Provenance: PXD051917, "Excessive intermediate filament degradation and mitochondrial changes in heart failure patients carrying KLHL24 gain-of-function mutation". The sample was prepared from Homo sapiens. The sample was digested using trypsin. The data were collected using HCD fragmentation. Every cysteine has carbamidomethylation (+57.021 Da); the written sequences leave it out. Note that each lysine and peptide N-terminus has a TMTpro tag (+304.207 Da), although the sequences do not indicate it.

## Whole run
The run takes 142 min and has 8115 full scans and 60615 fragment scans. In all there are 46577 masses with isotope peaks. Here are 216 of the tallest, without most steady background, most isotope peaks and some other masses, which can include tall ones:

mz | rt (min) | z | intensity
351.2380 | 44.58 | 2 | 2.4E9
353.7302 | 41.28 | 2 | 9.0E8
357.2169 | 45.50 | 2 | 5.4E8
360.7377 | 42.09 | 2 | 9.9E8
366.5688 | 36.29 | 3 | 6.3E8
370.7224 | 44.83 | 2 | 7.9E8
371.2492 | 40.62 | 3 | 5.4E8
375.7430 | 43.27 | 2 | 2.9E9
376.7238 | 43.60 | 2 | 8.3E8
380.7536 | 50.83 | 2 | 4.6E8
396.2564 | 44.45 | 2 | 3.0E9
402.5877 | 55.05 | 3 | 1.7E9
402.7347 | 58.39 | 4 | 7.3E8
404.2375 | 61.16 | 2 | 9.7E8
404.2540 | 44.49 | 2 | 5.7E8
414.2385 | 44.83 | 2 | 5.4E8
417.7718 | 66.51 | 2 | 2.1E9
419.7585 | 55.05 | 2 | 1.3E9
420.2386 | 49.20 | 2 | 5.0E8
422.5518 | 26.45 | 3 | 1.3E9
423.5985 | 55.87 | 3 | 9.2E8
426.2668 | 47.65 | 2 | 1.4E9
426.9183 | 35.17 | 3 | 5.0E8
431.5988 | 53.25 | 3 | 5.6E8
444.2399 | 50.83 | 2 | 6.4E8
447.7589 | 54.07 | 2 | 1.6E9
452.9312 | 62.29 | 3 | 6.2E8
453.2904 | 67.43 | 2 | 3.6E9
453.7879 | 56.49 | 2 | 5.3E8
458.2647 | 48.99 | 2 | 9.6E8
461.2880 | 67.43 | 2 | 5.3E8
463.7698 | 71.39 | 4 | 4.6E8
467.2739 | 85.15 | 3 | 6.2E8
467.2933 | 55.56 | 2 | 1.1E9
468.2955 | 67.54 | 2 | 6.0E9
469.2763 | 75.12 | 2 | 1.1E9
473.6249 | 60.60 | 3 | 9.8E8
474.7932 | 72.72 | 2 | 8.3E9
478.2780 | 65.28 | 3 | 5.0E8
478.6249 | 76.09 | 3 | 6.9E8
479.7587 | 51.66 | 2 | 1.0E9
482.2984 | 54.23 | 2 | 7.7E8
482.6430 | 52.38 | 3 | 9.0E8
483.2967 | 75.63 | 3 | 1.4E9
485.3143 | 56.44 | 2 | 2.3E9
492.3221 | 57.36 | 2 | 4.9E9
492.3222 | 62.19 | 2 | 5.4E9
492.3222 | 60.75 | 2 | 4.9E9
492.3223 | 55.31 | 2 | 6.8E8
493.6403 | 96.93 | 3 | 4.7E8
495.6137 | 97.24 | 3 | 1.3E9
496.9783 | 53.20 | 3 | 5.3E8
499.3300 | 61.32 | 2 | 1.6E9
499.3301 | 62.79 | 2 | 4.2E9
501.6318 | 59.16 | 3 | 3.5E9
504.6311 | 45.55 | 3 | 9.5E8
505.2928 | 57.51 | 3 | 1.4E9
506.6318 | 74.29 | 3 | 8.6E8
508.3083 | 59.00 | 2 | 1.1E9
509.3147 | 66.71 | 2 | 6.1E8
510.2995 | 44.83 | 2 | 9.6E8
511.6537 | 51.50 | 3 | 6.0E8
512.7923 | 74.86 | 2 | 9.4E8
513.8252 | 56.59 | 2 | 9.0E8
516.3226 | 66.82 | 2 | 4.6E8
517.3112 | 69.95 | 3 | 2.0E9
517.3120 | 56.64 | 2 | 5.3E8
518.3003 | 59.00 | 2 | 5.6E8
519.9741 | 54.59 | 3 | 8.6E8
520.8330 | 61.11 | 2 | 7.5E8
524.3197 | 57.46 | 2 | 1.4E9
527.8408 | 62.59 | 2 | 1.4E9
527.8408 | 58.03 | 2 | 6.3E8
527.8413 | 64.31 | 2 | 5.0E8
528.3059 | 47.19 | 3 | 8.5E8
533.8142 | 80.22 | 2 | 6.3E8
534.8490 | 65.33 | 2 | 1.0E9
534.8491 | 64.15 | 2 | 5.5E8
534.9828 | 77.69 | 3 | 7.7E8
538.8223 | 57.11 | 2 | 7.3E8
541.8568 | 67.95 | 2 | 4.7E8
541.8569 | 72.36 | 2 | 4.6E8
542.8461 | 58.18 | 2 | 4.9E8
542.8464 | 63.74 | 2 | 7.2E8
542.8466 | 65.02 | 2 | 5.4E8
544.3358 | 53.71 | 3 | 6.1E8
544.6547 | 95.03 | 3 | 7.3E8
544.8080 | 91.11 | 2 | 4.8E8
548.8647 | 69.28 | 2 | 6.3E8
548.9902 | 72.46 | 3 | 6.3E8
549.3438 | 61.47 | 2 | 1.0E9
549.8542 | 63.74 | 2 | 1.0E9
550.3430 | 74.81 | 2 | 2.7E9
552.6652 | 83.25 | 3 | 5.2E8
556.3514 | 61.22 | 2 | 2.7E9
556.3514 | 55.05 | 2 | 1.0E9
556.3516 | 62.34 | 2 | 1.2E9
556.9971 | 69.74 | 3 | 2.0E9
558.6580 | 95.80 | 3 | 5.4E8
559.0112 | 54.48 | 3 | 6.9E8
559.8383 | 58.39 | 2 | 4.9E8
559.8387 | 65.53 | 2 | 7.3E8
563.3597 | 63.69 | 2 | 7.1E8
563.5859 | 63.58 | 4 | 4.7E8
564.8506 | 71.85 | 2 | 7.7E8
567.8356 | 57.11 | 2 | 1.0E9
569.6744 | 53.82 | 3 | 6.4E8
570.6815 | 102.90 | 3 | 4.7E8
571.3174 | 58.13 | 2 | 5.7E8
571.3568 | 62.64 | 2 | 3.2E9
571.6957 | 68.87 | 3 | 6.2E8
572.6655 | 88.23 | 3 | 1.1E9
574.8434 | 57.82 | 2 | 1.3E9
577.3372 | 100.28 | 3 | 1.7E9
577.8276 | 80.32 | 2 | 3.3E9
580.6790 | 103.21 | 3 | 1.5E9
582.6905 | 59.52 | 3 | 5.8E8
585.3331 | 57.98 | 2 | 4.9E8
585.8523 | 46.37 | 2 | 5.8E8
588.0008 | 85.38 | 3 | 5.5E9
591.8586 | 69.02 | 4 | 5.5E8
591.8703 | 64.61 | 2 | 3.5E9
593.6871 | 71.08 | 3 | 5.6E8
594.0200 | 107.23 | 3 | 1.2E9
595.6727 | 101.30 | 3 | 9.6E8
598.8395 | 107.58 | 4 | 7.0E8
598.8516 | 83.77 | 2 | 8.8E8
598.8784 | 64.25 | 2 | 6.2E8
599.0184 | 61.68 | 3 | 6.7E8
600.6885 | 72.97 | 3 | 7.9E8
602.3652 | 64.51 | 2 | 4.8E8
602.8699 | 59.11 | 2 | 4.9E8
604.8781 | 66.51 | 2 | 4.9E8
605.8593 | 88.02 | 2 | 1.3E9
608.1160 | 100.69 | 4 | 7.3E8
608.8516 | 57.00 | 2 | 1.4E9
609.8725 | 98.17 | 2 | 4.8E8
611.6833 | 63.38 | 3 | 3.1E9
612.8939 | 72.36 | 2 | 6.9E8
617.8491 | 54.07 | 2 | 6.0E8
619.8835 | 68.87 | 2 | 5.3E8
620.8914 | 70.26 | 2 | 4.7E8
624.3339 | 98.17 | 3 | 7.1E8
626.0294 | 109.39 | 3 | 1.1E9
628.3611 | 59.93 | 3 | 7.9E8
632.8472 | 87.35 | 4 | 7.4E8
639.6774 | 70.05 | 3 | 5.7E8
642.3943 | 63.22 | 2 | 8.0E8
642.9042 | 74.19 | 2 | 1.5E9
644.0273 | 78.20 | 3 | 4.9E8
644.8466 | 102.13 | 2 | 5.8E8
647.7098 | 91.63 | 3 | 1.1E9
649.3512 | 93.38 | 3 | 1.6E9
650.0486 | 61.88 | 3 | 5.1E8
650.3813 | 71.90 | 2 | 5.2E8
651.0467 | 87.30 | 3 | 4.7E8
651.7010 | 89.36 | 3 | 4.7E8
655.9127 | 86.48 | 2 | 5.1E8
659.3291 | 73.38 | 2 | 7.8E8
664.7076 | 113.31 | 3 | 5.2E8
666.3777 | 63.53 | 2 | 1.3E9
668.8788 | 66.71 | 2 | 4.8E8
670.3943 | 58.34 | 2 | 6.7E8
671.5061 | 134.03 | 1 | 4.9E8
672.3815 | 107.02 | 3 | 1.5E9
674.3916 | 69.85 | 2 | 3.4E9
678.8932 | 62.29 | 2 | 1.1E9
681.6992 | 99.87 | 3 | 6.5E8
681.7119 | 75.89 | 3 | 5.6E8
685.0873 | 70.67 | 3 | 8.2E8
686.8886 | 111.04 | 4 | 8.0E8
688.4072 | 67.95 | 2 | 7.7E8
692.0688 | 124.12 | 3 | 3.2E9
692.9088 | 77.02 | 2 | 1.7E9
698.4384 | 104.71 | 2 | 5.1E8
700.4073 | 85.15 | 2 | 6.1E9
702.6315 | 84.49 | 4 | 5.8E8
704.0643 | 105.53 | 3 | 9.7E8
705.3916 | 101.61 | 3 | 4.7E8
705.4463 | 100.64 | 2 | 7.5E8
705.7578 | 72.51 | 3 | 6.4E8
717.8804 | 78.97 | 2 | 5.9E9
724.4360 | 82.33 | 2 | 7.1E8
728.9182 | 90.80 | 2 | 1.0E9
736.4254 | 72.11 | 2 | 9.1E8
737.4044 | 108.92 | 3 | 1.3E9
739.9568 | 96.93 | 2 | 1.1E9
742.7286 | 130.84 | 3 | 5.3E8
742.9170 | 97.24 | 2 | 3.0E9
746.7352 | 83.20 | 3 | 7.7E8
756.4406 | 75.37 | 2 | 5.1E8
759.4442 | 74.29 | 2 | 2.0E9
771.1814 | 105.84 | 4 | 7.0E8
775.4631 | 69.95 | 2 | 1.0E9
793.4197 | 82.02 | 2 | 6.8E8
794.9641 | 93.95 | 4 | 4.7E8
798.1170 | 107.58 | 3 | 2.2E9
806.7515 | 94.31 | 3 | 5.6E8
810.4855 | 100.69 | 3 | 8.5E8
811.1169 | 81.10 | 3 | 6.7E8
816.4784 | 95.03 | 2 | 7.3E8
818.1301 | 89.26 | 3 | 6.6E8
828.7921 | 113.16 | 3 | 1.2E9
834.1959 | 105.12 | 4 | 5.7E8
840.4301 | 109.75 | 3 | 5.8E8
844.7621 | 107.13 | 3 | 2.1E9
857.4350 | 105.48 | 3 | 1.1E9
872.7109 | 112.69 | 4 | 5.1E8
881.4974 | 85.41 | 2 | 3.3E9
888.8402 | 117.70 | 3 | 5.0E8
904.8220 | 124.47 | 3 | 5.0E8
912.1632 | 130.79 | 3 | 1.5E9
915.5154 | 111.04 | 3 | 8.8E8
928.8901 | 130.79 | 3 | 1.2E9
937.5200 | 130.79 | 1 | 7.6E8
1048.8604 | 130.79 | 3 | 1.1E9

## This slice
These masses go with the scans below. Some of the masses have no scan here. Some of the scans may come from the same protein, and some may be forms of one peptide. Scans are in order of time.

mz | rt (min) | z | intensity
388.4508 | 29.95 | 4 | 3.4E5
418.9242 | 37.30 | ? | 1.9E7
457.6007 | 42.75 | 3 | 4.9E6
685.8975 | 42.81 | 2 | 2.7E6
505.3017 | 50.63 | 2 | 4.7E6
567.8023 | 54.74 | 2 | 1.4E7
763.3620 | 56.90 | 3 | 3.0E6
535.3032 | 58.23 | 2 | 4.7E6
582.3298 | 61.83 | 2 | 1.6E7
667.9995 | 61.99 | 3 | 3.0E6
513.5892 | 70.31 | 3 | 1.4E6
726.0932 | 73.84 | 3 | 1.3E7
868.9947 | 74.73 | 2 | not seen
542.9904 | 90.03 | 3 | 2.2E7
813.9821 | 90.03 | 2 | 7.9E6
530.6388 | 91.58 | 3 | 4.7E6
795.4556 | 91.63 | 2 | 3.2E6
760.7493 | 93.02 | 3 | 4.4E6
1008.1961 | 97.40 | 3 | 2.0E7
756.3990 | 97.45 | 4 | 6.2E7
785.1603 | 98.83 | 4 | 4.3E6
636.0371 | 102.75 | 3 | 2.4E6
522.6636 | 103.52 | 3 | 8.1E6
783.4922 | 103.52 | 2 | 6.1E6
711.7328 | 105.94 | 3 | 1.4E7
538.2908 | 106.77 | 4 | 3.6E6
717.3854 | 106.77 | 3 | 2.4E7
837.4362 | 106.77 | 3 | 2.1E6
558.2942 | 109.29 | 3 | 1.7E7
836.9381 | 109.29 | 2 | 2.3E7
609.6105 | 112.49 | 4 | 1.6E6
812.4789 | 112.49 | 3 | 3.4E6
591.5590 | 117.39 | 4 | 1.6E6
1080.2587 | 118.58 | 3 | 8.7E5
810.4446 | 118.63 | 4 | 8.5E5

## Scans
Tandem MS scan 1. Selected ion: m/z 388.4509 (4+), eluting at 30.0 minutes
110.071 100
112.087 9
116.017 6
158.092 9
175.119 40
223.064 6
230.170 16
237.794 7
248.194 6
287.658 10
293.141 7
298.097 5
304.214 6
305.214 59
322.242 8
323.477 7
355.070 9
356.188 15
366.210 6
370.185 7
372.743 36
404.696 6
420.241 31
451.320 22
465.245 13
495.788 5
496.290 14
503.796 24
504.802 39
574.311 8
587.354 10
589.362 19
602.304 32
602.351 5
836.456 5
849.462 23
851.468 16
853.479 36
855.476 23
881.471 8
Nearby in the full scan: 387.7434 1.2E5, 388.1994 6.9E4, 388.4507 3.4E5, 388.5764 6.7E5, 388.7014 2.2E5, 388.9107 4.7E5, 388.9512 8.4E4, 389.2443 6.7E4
Matched peaks: 110.071 imm(H) | 305.214 cleaved tag | 370.185 b(3)++ | 451.320 y(1) | 465.245 b(1) | 574.311 a(2) | 602.304 b(2)
Ranked matches:
- CHHCNSK: 0.60
Protein: Isoform 4 of Xin actin-binding repeat-containing protein 2 (XIRP2, A4UGR9-4) (or a close relative), if the peptide is right

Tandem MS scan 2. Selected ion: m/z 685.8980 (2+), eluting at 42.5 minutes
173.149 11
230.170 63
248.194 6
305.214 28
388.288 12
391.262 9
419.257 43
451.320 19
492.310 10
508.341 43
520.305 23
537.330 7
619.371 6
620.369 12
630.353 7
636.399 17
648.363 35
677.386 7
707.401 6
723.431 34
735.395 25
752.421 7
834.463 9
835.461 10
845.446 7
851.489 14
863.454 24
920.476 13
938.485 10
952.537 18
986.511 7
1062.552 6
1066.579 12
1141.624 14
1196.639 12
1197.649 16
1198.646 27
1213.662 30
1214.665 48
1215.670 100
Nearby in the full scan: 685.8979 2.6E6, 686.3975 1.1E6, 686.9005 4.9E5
Matched peaks: 305.214 cleaved tag | 391.262 a(1) | 419.257 b(1) | 451.320 y(1) | 492.310 a(2) | 508.341 y(2) | 520.305 b(2) | 619.371 y(3)-NH3 | 620.369 a(3) | 630.353 b(3)-H2O | 636.399 y(3) | 648.363 b(3) | 677.386 precursor-NH3++ | 707.401 a(4) | 723.431 y(4) | 735.395 b(4) | 834.463 y(5)-NH3 | 835.461 a(5) | 845.446 b(5)-H2O | 851.489 y(5) | 863.454 b(5) | 920.476 b(6) | 952.537 y(6)
Ranked matches:
- NTQSQGK: 0.99
Protein: A-kinase anchor protein 13 (AKAP13, Q12802)

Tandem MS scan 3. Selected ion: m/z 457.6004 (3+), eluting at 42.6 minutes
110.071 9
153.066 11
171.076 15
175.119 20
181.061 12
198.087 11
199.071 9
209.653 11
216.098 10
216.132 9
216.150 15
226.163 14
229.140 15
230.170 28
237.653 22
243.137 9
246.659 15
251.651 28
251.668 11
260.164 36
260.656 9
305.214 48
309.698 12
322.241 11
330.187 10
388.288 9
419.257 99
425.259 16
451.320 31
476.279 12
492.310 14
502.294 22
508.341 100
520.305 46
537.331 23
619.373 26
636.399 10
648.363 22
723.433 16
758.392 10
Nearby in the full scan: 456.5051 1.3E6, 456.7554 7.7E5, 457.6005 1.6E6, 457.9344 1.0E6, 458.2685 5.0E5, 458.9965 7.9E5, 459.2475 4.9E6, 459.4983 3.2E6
The same neutral mass as scan 2, at another charge and at about the same time. Recurring here: that scan's b(1), b(2), b(3), y(1), y(2), y(3) and y(4).
Matched peaks: 198.087 int. QS-H2O | 216.098 int. QS | 226.163 y(1)++ | 305.214 cleaved tag | 419.257 b(1) | 451.320 y(1) | 492.310 a(2) | 502.294 b(2)-H2O | 508.341 y(2) | 520.305 b(2) | 619.373 y(3)-NH3 | 636.399 y(3) | 648.363 b(3) | 723.433 y(4)
Ranked matches:
- NTQSQGK: 0.99
Protein: A-kinase anchor protein 13 (AKAP13, Q12802)

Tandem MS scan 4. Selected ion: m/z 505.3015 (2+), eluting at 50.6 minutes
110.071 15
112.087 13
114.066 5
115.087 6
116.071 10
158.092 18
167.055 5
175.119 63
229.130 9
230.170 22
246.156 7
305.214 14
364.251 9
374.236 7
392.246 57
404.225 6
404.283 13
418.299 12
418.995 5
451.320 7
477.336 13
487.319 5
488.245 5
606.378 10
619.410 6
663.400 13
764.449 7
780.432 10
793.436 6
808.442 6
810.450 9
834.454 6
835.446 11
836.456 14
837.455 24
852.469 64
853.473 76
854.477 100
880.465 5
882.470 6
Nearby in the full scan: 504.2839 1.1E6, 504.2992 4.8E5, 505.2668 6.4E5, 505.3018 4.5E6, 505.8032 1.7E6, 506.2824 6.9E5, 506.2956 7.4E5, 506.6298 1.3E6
Matched peaks: 112.087 imm(R-NH3) | 158.092 y(1)-NH3 | 175.119 y(1) | 229.130 y(2)-NH3 | 246.156 y(2) | 305.214 cleaved tag | 364.251 a(1) | 392.246 b(1) | 404.225 y(4) | 477.336 a(2) | 487.319 b(2)-H2O | 488.245 y(5)-NH3 | 606.378 b(3) | 663.400 b(4) | 764.449 b(5)
Ranked matches:
- SLTGTAR: 0.95
Protein: Casein kinase I isoform gamma-1 (CSNK1G1, Q9HCP0) (or a close relative)

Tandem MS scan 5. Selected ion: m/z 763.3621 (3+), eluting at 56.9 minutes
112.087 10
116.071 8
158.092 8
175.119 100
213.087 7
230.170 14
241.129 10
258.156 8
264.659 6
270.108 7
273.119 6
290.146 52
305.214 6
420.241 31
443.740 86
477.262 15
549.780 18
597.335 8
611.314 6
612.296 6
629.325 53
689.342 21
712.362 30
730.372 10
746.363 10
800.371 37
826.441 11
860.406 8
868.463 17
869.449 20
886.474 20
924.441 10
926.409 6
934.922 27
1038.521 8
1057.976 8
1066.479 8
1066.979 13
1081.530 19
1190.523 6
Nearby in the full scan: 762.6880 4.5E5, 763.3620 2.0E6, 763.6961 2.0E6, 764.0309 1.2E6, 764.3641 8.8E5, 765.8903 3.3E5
Matched peaks: 112.087 imm(R-NH3) | 158.092 y(1)-NH3 | 175.119 y(1) | 213.087 int. PD | 258.156 int. TR | 270.108 int. GPD | 273.119 y(2)-NH3 | 290.146 y(2) | 305.214 cleaved tag | 420.241 b(1) | 443.740 y(7)++ | 477.262 b(2) | 549.780 y(9)++ | 611.314 y(5)-H2O | 612.296 y(5)-NH3 | 629.325 y(5) | 689.342 b(4) | 746.363 b(5) | 800.371 y(14)++ | 860.406 b(6) | 868.463 y(7)-H2O | 869.449 y(7)-NH3 | 886.474 y(7) | 926.409 y(17)-NH3++ | 934.922 y(17)++ | 1081.530 y(9)-NH3 | 1190.523 b(9)
Ranked matches:
- DGPDGNSNEPDTRPLEDR: 0.99
Protein: A-kinase anchor protein 13 (AKAP13, Q12802)

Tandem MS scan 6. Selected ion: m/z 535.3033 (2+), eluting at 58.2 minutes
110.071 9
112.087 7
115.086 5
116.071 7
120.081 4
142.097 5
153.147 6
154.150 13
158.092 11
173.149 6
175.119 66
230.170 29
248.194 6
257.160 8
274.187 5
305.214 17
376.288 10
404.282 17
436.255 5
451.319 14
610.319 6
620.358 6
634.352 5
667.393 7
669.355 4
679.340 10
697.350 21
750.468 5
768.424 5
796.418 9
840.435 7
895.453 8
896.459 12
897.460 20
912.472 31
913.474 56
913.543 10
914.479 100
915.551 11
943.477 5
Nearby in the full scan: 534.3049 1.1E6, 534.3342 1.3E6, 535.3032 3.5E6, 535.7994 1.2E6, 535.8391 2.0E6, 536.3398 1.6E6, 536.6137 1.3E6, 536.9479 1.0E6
Matched peaks: 112.087 imm(R-NH3) | 158.092 y(1)-NH3 | 175.119 y(1) | 257.160 y(2)-NH3 | 274.187 y(2) | 305.214 cleaved tag | 436.255 b(1) | 610.319 b(3) | 634.352 y(6) | 669.355 a(4) | 679.340 b(4)-H2O | 697.350 b(4) | 768.424 a(5) | 796.418 b(5)
Ranked matches:
- MSSSVVR: 0.99
Protein: A-kinase anchor protein 13 (AKAP13, Q12802)

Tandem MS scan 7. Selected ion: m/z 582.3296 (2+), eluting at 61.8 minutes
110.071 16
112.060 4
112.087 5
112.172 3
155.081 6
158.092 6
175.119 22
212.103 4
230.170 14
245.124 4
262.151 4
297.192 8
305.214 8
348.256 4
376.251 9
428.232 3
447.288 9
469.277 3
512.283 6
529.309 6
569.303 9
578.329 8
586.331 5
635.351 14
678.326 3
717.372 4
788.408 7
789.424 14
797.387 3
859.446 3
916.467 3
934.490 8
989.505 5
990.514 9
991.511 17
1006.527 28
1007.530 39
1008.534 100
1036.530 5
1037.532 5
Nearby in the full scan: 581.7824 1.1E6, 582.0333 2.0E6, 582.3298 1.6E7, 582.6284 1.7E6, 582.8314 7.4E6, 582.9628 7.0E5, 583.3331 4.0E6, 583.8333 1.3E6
Matched peaks: 112.087 imm(R-NH3) | 158.092 y(1)-NH3 | 175.119 y(1) | 212.103 int. GPG | 245.124 y(2)-NH3 | 262.151 y(2) | 305.214 cleaved tag | 348.256 a(1) | 376.251 b(1) | 447.288 b(2) | 512.283 y(5)-NH3 | 529.309 y(5) | 569.303 y(6)-NH3 | 578.329 b(3) | 586.331 y(6) | 635.351 b(4) | 717.372 y(7) | 788.408 y(8) | 789.424 b(6)
Ranked matches:
- AAMGPGISR: 0.99
Protein: Phosphopentomutase (PGM2, Q96G03)

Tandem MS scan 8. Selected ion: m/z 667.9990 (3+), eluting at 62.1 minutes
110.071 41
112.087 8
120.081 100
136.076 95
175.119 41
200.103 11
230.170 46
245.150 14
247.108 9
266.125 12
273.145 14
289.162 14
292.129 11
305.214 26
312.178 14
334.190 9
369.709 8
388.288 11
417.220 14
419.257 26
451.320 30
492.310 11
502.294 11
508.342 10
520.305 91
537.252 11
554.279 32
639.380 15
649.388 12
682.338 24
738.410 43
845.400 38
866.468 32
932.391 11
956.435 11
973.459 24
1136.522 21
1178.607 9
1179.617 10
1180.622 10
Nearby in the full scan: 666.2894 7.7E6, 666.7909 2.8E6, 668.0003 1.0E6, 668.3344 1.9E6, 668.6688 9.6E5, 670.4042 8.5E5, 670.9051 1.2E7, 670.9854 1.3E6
Matched peaks: 110.071 imm(H) | 112.087 imm(R-NH3) | 120.081 imm(F) | 136.076 imm(Y) | 175.119 y(1) | 200.103 int. AQ | 266.125 int. QH | 289.162 y(2) | 292.129 int. QY | 305.214 cleaved tag | 417.220 y(3) | 419.257 b(1) | 492.310 a(2) | 502.294 b(2)-H2O | 520.305 b(2) | 537.252 y(4)-NH3 | 554.279 y(4) | 639.380 a(3) | 682.338 y(5) | 738.410 b(4) | 845.400 y(6) | 866.468 b(5) | 956.435 y(7)-NH3 | 973.459 y(7) | 1136.522 y(8)
Ranked matches:
- NTFAQYQYQHQNR: 0.99
Protein: Isoform 4 of Xin actin-binding repeat-containing protein 2 (XIRP2, A4UGR9-4) (or a close relative)

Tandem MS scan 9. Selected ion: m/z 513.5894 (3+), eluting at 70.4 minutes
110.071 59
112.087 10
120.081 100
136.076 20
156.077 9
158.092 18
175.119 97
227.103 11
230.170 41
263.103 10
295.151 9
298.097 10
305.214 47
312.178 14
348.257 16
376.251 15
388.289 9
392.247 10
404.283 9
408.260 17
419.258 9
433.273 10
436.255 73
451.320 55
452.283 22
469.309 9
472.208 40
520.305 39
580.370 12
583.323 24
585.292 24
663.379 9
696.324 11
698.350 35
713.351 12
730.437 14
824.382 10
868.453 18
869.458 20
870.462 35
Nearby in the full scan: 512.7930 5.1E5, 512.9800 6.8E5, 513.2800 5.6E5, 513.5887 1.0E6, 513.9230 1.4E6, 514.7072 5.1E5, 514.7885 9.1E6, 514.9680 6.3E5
Matched peaks: 110.071 imm(H) | 112.087 imm(R-NH3) | 120.081 imm(F) | 158.092 y(1)-NH3 | 175.119 y(1) | 263.103 int. FD | 295.151 y(2)-NH3 | 298.097 int. CH | 305.214 cleaved tag | 312.178 y(2) | 408.260 a(1) | 436.255 b(1) | 472.208 y(3) | 583.323 b(2) | 585.292 y(4) | 696.324 y(5)-NH3 | 698.350 b(3) | 713.351 y(5) | 824.382 y(6)-NH3
Ranked matches:
- MFDQQICHR: 0.99
Protein: A-kinase anchor protein 13 (AKAP13, Q12802)

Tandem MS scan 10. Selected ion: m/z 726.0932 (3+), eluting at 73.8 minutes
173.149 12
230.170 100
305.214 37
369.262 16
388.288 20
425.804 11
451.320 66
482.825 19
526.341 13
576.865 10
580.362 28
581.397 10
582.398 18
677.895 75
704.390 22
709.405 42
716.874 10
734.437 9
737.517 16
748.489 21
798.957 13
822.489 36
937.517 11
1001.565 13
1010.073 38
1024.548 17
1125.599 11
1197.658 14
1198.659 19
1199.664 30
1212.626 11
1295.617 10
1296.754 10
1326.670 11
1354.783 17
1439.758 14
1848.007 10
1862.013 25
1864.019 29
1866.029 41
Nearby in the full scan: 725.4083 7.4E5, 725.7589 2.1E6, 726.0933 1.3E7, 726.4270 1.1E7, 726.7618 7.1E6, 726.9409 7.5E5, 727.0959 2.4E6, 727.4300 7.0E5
Matched peaks: 305.214 cleaved tag | 369.262 b(1)++ | 425.804 b(2)++ | 451.320 y(1) | 482.825 b(3)++ | 526.341 b(4)++ | 576.865 b(5)++ | 580.362 y(2) | 677.895 b(7)++ | 709.405 y(3) | 734.437 b(8)++ | 737.517 b(1) | 798.957 b(9)++ | 822.489 y(4) | 937.517 y(5) | 1024.548 y(6) | 1125.599 y(7) | 1212.626 y(8) | 1326.670 y(9) | 1354.783 b(7) | 1439.758 y(10)
Ranked matches:
- KLNSTSDIEEK: 0.99
Protein: Protein phosphatase 1 regulatory subunit 12B (PPP1R12B, O60237)

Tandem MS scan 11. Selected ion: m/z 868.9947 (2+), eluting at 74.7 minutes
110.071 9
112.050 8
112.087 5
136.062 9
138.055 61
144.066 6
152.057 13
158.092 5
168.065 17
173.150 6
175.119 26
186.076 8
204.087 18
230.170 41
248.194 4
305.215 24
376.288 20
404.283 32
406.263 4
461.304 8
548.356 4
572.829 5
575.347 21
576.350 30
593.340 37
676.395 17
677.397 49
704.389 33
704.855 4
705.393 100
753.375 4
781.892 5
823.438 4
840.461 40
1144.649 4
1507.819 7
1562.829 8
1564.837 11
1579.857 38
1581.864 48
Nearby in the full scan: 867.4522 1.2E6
Matched peaks: 112.087 imm(R-NH3) | 158.092 y(1)-NH3 | 175.119 y(1) | 305.215 cleaved tag | 572.829 b(4)++ | 593.340 y(5) | 1144.649 b(4)
Ranked matches:
- YEKDIAAYR: 0.90
Protein: High mobility group protein B1 (HMGB1, P09429) (or a close relative)

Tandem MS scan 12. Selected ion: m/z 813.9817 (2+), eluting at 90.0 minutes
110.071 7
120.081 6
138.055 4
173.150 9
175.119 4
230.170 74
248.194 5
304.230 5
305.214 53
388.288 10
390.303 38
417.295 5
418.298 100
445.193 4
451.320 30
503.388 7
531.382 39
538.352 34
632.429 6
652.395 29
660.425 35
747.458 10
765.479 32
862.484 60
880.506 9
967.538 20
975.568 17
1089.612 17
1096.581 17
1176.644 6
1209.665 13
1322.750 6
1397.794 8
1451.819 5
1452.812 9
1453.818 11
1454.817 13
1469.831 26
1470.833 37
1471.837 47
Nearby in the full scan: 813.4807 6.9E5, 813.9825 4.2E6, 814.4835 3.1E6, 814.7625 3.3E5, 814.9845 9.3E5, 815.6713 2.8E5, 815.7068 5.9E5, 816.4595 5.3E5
Matched peaks: 305.214 cleaved tag | 390.303 a(1) | 418.298 b(1) | 445.193 int. IESD | 451.320 y(1) | 503.388 a(2) | 531.382 b(2) | 538.352 y(2) | 632.429 a(3) | 652.395 y(3) | 660.425 b(3) | 747.458 b(4) | 765.479 y(4) | 862.484 b(5) | 880.506 y(5) | 967.538 y(6) | 975.568 b(6) | 1089.612 b(7) | 1096.581 y(7) | 1176.644 b(8) | 1209.665 y(8)
Ranked matches:
- LIESDLNSK: 0.99
Protein: Protein phosphatase 1 regulatory subunit 12B (PPP1R12B, O60237)

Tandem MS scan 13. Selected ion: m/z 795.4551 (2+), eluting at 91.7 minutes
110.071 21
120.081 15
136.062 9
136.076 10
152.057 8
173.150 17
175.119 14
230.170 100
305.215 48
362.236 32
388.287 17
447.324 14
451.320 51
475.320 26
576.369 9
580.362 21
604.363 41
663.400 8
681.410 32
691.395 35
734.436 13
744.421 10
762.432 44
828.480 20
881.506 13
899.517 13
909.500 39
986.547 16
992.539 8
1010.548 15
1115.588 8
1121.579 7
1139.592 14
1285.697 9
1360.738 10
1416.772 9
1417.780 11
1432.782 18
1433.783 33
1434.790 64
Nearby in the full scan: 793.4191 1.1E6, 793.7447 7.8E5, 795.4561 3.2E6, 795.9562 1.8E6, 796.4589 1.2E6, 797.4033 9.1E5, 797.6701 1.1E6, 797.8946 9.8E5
Matched peaks: 120.081 imm(F) | 305.215 cleaved tag | 362.236 b(1) | 447.324 a(2) | 451.320 y(1) | 475.320 b(2) | 576.369 a(3) | 580.362 y(2) | 604.363 b(3) | 663.400 y(3)-H2O | 681.410 y(3) | 691.395 b(4) | 734.436 a(5) | 744.421 b(5)-H2O | 762.432 b(5) | 828.480 y(4) | 881.506 y(5)-H2O | 899.517 y(5) | 909.500 b(6) | 986.547 y(6) | 992.539 b(7)-H2O | 1010.548 b(7) | 1115.588 y(7) | 1121.579 b(8)-H2O | 1139.592 b(8)
Ranked matches:
- GLESAFTEK: 0.99
Protein: A-kinase anchor protein 13 (AKAP13, Q12802)

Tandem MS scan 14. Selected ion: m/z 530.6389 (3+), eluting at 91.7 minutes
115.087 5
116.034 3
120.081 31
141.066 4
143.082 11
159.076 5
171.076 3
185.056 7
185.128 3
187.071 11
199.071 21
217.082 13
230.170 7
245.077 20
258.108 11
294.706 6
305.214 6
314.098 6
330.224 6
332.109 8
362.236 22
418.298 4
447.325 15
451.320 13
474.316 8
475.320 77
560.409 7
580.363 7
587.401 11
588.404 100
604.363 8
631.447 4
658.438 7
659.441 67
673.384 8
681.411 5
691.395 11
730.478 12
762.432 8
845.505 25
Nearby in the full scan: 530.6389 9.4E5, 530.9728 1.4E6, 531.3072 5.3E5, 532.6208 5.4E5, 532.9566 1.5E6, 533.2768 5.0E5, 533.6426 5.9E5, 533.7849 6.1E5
Same neutral mass as scan 13, at another charge and at about the same time. The peaks in common include scan 13's b(1), b(2), b(3), b(4), b(5), y(1), y(2) and y(3).
Matched peaks: 120.081 imm(F) | 305.214 cleaved tag | 362.236 b(1) | 447.325 a(2) | 451.320 y(1) | 475.320 b(2) | 580.363 y(2) | 604.363 b(3) | 673.384 b(4)-H2O | 681.411 y(3) | 691.395 b(4) | 762.432 b(5)
Ranked matches:
- GLESAFTEK: 0.99
Protein: A-kinase anchor protein 13 (AKAP13, Q12802)

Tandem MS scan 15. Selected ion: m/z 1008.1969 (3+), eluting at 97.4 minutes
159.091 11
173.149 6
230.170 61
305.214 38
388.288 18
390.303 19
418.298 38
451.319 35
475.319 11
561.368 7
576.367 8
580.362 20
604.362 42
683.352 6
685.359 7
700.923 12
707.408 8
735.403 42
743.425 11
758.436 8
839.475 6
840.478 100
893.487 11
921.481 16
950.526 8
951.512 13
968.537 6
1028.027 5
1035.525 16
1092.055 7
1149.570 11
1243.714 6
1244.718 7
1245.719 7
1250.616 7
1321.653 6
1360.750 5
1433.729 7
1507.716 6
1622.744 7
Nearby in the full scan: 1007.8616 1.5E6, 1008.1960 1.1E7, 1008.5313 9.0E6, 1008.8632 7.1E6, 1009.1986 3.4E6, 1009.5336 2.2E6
Matched peaks: 159.091 imm(W) | 305.214 cleaved tag | 390.303 a(1) | 418.298 b(1) | 451.319 y(1) | 475.319 b(2) | 561.368 int. KQ | 576.367 a(3) | 580.362 y(2) | 604.362 b(3) | 700.923 y(6)++ | 707.408 a(4) | 735.403 b(4) | 743.425 y(3) | 758.436 y(7)++ | 840.478 y(4) | 893.487 a(5) | 921.481 b(5) | 950.526 y(5)-H2O | 951.512 y(5)-NH3 | 968.537 y(5) | 1028.027 b(13)++ | 1035.525 b(6) | 1092.055 b(14)++ | 1149.570 b(7) | 1250.616 b(8) | 1321.653 b(9) | 1507.716 b(11) | 1622.744 b(12)
Ranked matches:
- LGEMWNNTAADDKQPYEK: 0.99
Protein: High mobility group protein B1 (HMGB1, P09429)

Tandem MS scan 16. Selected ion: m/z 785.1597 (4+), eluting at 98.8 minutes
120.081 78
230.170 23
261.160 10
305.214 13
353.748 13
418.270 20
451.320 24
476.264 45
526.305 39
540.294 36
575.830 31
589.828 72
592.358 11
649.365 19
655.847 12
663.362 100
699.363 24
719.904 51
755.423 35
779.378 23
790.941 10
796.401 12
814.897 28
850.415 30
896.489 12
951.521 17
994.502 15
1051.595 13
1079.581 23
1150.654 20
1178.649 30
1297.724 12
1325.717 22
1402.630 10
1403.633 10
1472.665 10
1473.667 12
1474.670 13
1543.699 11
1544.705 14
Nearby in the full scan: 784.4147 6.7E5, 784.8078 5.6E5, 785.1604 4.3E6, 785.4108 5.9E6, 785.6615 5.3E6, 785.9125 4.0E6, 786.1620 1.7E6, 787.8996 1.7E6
Matched peaks: 120.081 imm(F) | 261.160 int. FL | 305.214 cleaved tag | 353.748 y(3)++ | 418.270 y(4)++ | 451.320 y(1) | 476.264 b(5)++ | 526.305 y(6)++ | 540.294 b(7)++ | 589.828 b(8)++ | 655.847 y(9)++ | 663.362 b(9)++ | 699.363 y(10)++ | 719.904 b(10)++ | 755.423 b(11)++ | 779.378 y(11)++ | 790.941 b(12)++ | 814.897 y(12)++ | 850.415 y(13)++ | 951.521 b(5) | 1079.581 b(7) | 1150.654 a(8) | 1178.649 b(8) | 1297.724 a(9) | 1325.717 b(9)
Ranked matches:
- VRFEDGAVFLAACSSGDTDEVRK: 0.99
Protein: Protein phosphatase 1 regulatory subunit 12B (PPP1R12B, O60237)

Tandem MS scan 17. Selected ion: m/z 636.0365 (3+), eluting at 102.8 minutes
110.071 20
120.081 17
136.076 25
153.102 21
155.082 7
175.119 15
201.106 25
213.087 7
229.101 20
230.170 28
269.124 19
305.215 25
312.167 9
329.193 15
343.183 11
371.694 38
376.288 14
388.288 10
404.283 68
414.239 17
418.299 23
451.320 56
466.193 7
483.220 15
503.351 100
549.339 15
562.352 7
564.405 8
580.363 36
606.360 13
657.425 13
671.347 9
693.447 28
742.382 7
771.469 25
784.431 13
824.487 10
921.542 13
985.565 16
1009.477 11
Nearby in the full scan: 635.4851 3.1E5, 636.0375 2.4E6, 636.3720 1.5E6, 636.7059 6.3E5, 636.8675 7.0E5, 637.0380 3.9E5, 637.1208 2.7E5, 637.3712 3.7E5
Matched peaks: 155.082 int. PG | 201.106 int. PM-CO | 213.087 int. DP | 229.101 int. PM | 269.124 int. PGN | 305.215 cleaved tag | 376.288 a(1) | 404.283 b(1) | 451.320 y(1) | 483.220 int. PGNVD | 503.351 b(2) | 562.352 y(2)-H2O | 580.363 y(2) | 657.425 b(4) | 693.447 y(3) | 771.469 b(5) | 824.487 y(4) | 921.542 y(5) | 985.565 b(7)
Ranked matches:
- VVPGNVDPMLEK: 0.99
Protein: CMP-N-acetylneuraminate-beta-galactosamide-alpha-2,3-sialyltransferase 1 (ST3GAL1, Q11201)
Likely interfering peptide: LMGCQDILENVPGR, 3+, precursor 636.00. Ions: 175.119 y(1) | 329.193 y(3) | 549.339 b(2) | 606.360 b(3) | 671.347 y(6) | 784.431 y(7) | 1009.477 b(6)

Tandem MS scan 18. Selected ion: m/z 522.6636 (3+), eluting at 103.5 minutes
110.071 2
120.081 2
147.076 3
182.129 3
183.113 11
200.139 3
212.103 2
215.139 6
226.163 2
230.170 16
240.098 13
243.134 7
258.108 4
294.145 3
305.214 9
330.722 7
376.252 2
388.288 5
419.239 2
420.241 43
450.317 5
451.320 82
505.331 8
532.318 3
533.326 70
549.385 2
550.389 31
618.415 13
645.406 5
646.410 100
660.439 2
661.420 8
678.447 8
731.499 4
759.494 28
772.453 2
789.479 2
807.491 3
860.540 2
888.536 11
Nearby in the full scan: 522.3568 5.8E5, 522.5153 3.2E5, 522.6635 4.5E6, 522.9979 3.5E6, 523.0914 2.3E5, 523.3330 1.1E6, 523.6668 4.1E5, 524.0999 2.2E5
Matched peaks: 215.139 int. LE-CO | 226.163 y(1)++ | 240.098 int. EQ-H2O | 243.134 int. LE | 258.108 int. EQ | 305.214 cleaved tag | 420.241 b(1) | 451.320 y(1) | 505.331 a(2) | 533.326 b(2) | 550.389 y(2) | 618.415 a(3) | 646.410 b(3) | 660.439 y(3)-H2O | 661.420 y(3)-NH3 | 678.447 y(3) | 731.499 a(4) | 759.494 b(4) | 789.479 y(4)-H2O | 807.491 y(4) | 860.540 a(5) | 888.536 b(5)
Ranked matches:
- DLLLEQVK: 0.99
Protein: Protein phosphatase 1 regulatory subunit 12B (PPP1R12B, O60237)

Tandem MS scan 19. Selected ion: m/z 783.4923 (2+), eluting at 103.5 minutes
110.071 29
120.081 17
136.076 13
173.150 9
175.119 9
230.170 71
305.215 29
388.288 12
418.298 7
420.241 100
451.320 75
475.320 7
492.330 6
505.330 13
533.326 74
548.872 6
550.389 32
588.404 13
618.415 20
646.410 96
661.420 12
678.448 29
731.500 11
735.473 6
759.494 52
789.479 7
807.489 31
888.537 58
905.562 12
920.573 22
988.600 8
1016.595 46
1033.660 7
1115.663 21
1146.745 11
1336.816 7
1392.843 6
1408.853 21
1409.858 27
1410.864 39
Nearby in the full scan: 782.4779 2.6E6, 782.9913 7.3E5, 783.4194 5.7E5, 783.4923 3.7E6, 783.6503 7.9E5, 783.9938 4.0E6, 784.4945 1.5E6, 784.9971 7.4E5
The same neutral mass as scan 18, in a different charge state and at about the same time. The peaks in common include scan 18's b(2), b(3), b(4), b(5), y(1), y(2), y(3) and y(4).
Matched peaks: 305.215 cleaved tag | 420.241 b(1) | 451.320 y(1) | 505.330 a(2) | 533.326 b(2) | 550.389 y(2) | 618.415 a(3) | 646.410 b(3) | 661.420 y(3)-NH3 | 678.448 y(3) | 731.500 a(4) | 759.494 b(4) | 789.479 y(4)-H2O | 807.489 y(4) | 888.537 b(5) | 920.573 y(5) | 988.600 a(6) | 1016.595 b(6) | 1033.660 y(6) | 1115.663 b(7) | 1146.745 y(7)
Ranked matches:
- DLLLEQVK: 0.99
Protein: Protein phosphatase 1 regulatory subunit 12B (PPP1R12B, O60237)

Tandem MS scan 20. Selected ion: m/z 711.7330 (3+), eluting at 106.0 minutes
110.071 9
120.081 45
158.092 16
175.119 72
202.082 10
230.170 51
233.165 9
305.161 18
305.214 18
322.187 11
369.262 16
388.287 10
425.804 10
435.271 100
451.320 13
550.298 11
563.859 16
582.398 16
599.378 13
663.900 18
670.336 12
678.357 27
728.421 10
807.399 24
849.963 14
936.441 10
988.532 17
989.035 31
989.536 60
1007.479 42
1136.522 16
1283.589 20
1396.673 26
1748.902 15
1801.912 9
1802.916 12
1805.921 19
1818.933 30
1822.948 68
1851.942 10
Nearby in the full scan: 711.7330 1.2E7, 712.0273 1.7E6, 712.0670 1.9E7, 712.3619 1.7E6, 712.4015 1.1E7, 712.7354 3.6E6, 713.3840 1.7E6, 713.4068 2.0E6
Matched peaks: 120.081 imm(F) | 158.092 y(1)-NH3 | 175.119 y(1) | 305.161 y(2)-NH3 | 305.214 cleaved tag | 322.187 y(2) | 369.262 b(1)++ | 425.804 b(2)++ | 435.271 y(3) | 550.298 y(4) | 563.859 b(4)++ | 599.378 b(5)++ | 663.900 b(6)++ | 678.357 y(5) | 728.421 b(7)++ | 807.399 y(6) | 849.963 b(9)++ | 936.441 y(7) | 1007.479 y(8) | 1136.522 y(9) | 1283.589 y(10) | 1396.673 y(11)
Ranked matches:
- KLFEAEEQDLFR: 0.99
Protein: EH domain-containing protein 3 (EHD3, Q9NZN3)

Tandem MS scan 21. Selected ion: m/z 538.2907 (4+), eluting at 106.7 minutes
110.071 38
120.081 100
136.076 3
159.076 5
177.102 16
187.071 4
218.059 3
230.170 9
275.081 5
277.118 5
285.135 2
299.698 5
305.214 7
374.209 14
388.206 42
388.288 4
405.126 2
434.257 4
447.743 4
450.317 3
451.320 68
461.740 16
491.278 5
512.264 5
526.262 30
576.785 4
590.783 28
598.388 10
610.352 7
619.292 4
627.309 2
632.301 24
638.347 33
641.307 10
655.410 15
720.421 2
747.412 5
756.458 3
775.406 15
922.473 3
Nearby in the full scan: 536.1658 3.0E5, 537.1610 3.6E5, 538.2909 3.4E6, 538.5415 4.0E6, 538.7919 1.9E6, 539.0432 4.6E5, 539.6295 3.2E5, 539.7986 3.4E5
Matched peaks: 110.071 imm(H) | 120.081 imm(F) | 159.076 int. TG | 277.118 int. FE | 285.135 int. FH | 299.698 y(2)++ | 305.214 cleaved tag | 388.206 b(4)++ | 434.257 b(1) | 451.320 y(1) | 461.740 b(5)++ | 491.278 b(2) | 526.262 b(6)++ | 590.783 b(7)++ | 598.388 y(2) | 610.352 a(3) | 632.301 b(8)-H2O++ | 638.347 b(3) | 641.307 b(8)++ | 655.410 y(3) | 747.412 a(4) | 756.458 y(4) | 775.406 b(4) | 922.473 b(5)
Ranked matches:
- EGFHFEETLTGFK: 0.99
Protein: Phosphopentomutase (PGM2, Q96G03)

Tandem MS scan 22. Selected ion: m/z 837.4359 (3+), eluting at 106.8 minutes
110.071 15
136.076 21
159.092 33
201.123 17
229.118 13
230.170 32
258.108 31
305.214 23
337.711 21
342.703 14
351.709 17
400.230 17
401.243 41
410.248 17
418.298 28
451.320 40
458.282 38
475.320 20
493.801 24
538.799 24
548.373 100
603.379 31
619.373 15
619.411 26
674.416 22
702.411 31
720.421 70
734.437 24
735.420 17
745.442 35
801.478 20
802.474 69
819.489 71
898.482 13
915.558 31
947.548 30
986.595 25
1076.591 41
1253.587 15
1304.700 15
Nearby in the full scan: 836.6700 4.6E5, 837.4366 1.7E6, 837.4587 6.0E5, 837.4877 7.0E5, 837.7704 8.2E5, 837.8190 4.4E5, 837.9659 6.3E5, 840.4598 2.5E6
Matched peaks: 110.071 imm(H) | 159.092 imm(W) | 305.214 cleaved tag | 400.230 y(4) | 418.298 b(1) | 745.442 b(4) | 1253.587 y(12)
Ranked matches:
- LPTEWNVLGTDQSLHDAGPR: 0.60
Protein: A-kinase anchor protein 13 (AKAP13, Q12802), if the peptide is right

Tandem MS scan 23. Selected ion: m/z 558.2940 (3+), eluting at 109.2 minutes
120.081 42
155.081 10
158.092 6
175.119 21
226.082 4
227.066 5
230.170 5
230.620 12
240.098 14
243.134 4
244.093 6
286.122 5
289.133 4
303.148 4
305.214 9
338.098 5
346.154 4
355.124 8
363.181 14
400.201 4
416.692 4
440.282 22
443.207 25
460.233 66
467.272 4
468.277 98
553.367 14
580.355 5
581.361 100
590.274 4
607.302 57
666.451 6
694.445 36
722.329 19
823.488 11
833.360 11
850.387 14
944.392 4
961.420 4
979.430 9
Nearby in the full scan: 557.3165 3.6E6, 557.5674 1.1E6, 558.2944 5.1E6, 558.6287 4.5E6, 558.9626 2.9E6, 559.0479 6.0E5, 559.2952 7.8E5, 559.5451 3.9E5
Matched peaks: 120.081 imm(F) | 155.081 int. PG | 158.092 y(1)-NH3 | 175.119 y(1) | 230.620 y(4)++ | 243.134 int. LE | 244.093 int. QD | 286.122 int. PGM | 289.133 y(2)-NH3 | 305.214 cleaved tag | 346.154 y(3)-NH3 | 363.181 y(3) | 416.692 y(7)-H2O++ | 440.282 a(1) | 443.207 y(4)-NH3 | 460.233 y(4) | 468.277 b(1) | 553.367 a(2) | 581.361 b(2) | 590.274 y(5)-NH3 | 607.302 y(5) | 666.451 a(3) | 694.445 b(3) | 722.329 y(6) | 823.488 b(4) | 833.360 y(7)-NH3 | 850.387 y(7) | 961.420 y(8)-H2O | 979.430 y(8)
Ranked matches:
- YLLEQDFPGMR: 0.99
Protein: EH domain-containing protein 3 (EHD3, Q9NZN3) (or a close relative)

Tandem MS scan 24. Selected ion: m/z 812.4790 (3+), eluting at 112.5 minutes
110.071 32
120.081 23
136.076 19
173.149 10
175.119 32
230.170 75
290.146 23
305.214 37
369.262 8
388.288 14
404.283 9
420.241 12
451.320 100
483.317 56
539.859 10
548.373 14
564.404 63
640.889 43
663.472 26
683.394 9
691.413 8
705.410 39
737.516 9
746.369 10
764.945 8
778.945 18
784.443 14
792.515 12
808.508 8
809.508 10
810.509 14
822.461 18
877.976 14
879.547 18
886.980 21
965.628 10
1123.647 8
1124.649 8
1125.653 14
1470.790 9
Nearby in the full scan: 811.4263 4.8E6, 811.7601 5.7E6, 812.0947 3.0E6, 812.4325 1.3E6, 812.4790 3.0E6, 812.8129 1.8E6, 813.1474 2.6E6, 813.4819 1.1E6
Matched peaks: 120.081 imm(F) | 305.214 cleaved tag | 369.262 b(1)++ | 451.320 y(1) | 483.317 b(3)++ | 539.859 b(4)++ | 564.404 y(2) | 640.889 b(6)++ | 663.472 y(3) | 705.410 b(7)++ | 737.516 b(1) | 778.945 b(8)++ | 792.515 y(4) | 822.461 b(9)++ | 877.976 b(10)-H2O++ | 879.547 y(5) | 886.980 b(10)++ | 965.628 b(3) | 1470.790 y(10)
Ranked matches:
- KLDISDEFSEVIK: 0.99
Protein: EH domain-containing protein 3 (EHD3, Q9NZN3) (or a close relative)

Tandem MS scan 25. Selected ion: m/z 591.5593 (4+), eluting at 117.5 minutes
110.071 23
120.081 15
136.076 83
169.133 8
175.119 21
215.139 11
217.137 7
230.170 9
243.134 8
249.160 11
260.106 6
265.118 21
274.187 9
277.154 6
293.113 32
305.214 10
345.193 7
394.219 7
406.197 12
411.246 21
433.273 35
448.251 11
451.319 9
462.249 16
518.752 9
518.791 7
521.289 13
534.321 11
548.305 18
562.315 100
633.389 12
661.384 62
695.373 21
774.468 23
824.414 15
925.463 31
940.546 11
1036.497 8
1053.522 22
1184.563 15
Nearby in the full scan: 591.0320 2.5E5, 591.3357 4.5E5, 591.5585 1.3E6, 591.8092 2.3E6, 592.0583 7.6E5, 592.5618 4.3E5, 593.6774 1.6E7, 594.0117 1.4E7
Matched peaks: 110.071 imm(H) | 120.081 imm(F) | 136.076 imm(Y) | 175.119 y(1) | 215.139 int. EL-CO | 243.134 int. EL | 249.160 int. IY-CO | 260.106 int. MQ | 265.118 int. YE-CO | 274.187 y(2) | 277.154 int. IY | 293.113 int. YE | 305.214 cleaved tag | 394.219 y(3)-NH3 | 406.197 int. IYE | 411.246 y(3) | 433.273 b(1) | 518.752 y(8)-NH3++ | 534.321 a(2) | 548.305 y(4) | 562.315 b(2) | 633.389 a(3) | 661.384 b(3) | 695.373 y(5) | 774.468 b(4) | 824.414 y(6) | 925.463 y(7) | 1036.497 y(8)-NH3 | 1053.522 y(8) | 1184.563 y(9)
Ranked matches:
- QEVIYELMQTEFHHVR: 0.99
Protein: A-kinase anchor protein 13 (AKAP13, Q12802)

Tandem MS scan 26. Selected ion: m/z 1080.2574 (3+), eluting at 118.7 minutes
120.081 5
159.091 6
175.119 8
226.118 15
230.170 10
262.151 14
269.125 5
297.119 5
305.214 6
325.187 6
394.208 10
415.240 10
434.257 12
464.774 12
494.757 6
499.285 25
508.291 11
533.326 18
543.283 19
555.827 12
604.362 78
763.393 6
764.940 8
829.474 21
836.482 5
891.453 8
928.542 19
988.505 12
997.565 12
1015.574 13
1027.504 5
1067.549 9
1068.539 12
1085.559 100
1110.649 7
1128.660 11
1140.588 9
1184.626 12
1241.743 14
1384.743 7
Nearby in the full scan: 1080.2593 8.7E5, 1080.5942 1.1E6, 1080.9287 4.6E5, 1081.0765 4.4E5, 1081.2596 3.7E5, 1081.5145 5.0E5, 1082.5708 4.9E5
Matched peaks: 175.119 y(1) | 226.118 int. PQ | 262.151 y(2) | 305.214 cleaved tag | 325.187 int. PQV | 434.257 b(1) | 494.757 y(10)++ | 533.326 b(2) | 543.283 y(11)++ | 604.362 b(3) | 763.393 y(7) | 829.474 b(5) | 891.453 y(9) | 928.542 b(6) | 988.505 y(10) | 997.565 b(7)-H2O | 1015.574 b(7) | 1067.549 y(11)-H2O | 1068.539 y(11)-NH3 | 1085.559 y(11) | 1110.649 b(8)-H2O | 1128.660 b(8) | 1184.626 y(12) | 1241.743 b(9) | 1384.743 y(14)
Ranked matches:
- EVAPQVSLLTQGGAAQSLVPPGASLATESR: 0.99
Protein: A-kinase anchor protein 13 (AKAP13, Q12802)

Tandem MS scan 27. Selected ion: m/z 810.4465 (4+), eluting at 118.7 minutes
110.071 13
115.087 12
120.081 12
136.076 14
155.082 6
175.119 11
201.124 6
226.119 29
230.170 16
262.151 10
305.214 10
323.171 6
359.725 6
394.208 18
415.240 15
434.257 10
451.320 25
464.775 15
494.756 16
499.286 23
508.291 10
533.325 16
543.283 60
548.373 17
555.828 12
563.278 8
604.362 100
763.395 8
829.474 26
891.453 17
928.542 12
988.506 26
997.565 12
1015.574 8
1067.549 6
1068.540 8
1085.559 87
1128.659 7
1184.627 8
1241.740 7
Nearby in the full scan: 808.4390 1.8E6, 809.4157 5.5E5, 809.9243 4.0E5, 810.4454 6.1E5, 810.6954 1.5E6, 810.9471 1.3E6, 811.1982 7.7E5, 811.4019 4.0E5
Same neutral mass as scan 26, in a different charge state and at about the same time. Recurring here: that scan's y(2), y(7), y(9), y(10), y(10)++, y(11), y(11)++ and y(12).
Matched peaks: 155.082 int. PG | 175.119 y(1) | 201.124 int. SL | 226.119 int. PQ | 262.151 y(2) | 305.214 cleaved tag | 323.171 int. PPGA | 434.257 b(1) | 494.756 y(10)++ | 533.325 b(2) | 543.283 y(11)++ | 563.278 y(5) | 604.362 b(3) | 763.395 y(7) | 829.474 b(5) | 891.453 y(9) | 928.542 b(6) | 988.506 y(10) | 997.565 b(7)-H2O | 1015.574 b(7) | 1067.549 y(11)-H2O | 1068.540 y(11)-NH3 | 1085.559 y(11) | 1128.659 b(8) | 1184.627 y(12) | 1241.740 b(9)
Ranked matches:
- EVAPQVSLLTQGGAAQSLVPPGASLATESR: 0.99
Protein: A-kinase anchor protein 13 (AKAP13, Q12802)

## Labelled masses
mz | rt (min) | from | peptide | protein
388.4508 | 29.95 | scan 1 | CHHCNSK (uncertain) | XIRP2 (or a close relative), if the peptide is right
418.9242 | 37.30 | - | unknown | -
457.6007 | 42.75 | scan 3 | NTQSQGK | AKAP13
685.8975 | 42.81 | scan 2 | NTQSQGK | AKAP13
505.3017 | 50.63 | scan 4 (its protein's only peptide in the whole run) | SLTGTAR | CSNK1G1 (or a close relative) (rests on one peptide)
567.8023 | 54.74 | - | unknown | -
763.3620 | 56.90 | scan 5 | DGPDGNSNEPDTRPLEDR | AKAP13
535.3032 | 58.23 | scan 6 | MSSSVVR | AKAP13
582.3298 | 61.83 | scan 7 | AAMGPGISR | PGM2
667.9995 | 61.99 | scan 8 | NTFAQYQYQHQNR | XIRP2 (or a close relative)
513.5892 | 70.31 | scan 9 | MFDQQICHR | AKAP13
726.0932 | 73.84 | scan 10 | KLNSTSDIEEK | PPP1R12B
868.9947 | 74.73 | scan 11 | YEKDIAAYR | HMGB1 (or a close relative)
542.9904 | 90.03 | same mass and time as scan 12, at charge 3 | LIESDLNSK | PPP1R12B
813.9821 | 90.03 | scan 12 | LIESDLNSK | PPP1R12B
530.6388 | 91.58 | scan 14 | GLESAFTEK | AKAP13
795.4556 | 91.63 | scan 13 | GLESAFTEK | AKAP13
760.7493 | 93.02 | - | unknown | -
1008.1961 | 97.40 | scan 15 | LGEMWNNTAADDKQPYEK | HMGB1
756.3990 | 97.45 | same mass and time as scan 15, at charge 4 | LGEMWNNTAADDKQPYEK | HMGB1
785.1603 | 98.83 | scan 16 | VRFEDGAVFLAACSSGDTDEVRK | PPP1R12B
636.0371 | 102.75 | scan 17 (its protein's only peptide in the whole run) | VVPGNVDPMLEK | ST3GAL1 (rests on one peptide)
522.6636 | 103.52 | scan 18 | DLLLEQVK | PPP1R12B
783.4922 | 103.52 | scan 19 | DLLLEQVK | PPP1R12B
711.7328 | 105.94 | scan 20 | KLFEAEEQDLFR | EHD3
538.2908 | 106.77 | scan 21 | EGFHFEETLTGFK | PGM2
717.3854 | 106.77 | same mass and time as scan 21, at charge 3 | EGFHFEETLTGFK | PGM2
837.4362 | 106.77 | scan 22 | LPTEWNVLGTDQSLHDAGPR (uncertain) | AKAP13, if the peptide is right
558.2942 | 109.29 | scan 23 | YLLEQDFPGMR | EHD3 (or a close relative)
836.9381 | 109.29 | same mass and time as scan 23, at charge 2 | YLLEQDFPGMR | EHD3 (or a close relative)
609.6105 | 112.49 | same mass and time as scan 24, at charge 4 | KLDISDEFSEVIK | EHD3 (or a close relative)
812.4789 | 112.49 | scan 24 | KLDISDEFSEVIK | EHD3 (or a close relative)
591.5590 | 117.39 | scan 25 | QEVIYELMQTEFHHVR | AKAP13
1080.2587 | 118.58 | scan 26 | EVAPQVSLLTQGGAAQSLVPPGASLATESR | AKAP13
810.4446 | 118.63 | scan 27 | EVAPQVSLLTQGGAAQSLVPPGASLATESR | AKAP13

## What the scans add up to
- Scans 2, 3, 5, 6, 9, 13, 14, 25, 26 and 27: 7 peptides of A-kinase anchor protein 13 (AKAP13, Q12802). These scans cover residues 826-843, 1000-1029, 1071-1077, 1291-1299, 1660-1668, 1996-2011 and 2129-2135 of its 2813 residues. Scan 22 may belong here too.
- Scans 7 and 21: 2 peptides of Phosphopentomutase (PGM2, Q96G03). These scans cover residues 64-72 and 391-403 of its 612 residues.
- Scans 10, 12, 16, 18 and 19: 4 peptides of Protein phosphatase 1 regulatory subunit 12B (PPP1R12B, O60237). These scans cover residues 54-76, 171-178, 318-326 and 501-511 of its 982 residues.
- Scans 11 and 15: 2 peptides of High mobility group protein B1 (HMGB1, P09429). These scans cover residues 129-146 and 155-163 of its 215 residues. 1 of the peptides could also come from a close relative.
- Scans 20, 23 and 24: 3 peptides of EH domain-containing protein 3 (EHD3, Q9NZN3). These scans cover residues 77-87, 193-205 and 269-280 of its 535 residues. 2 of the peptides could also come from a close relative.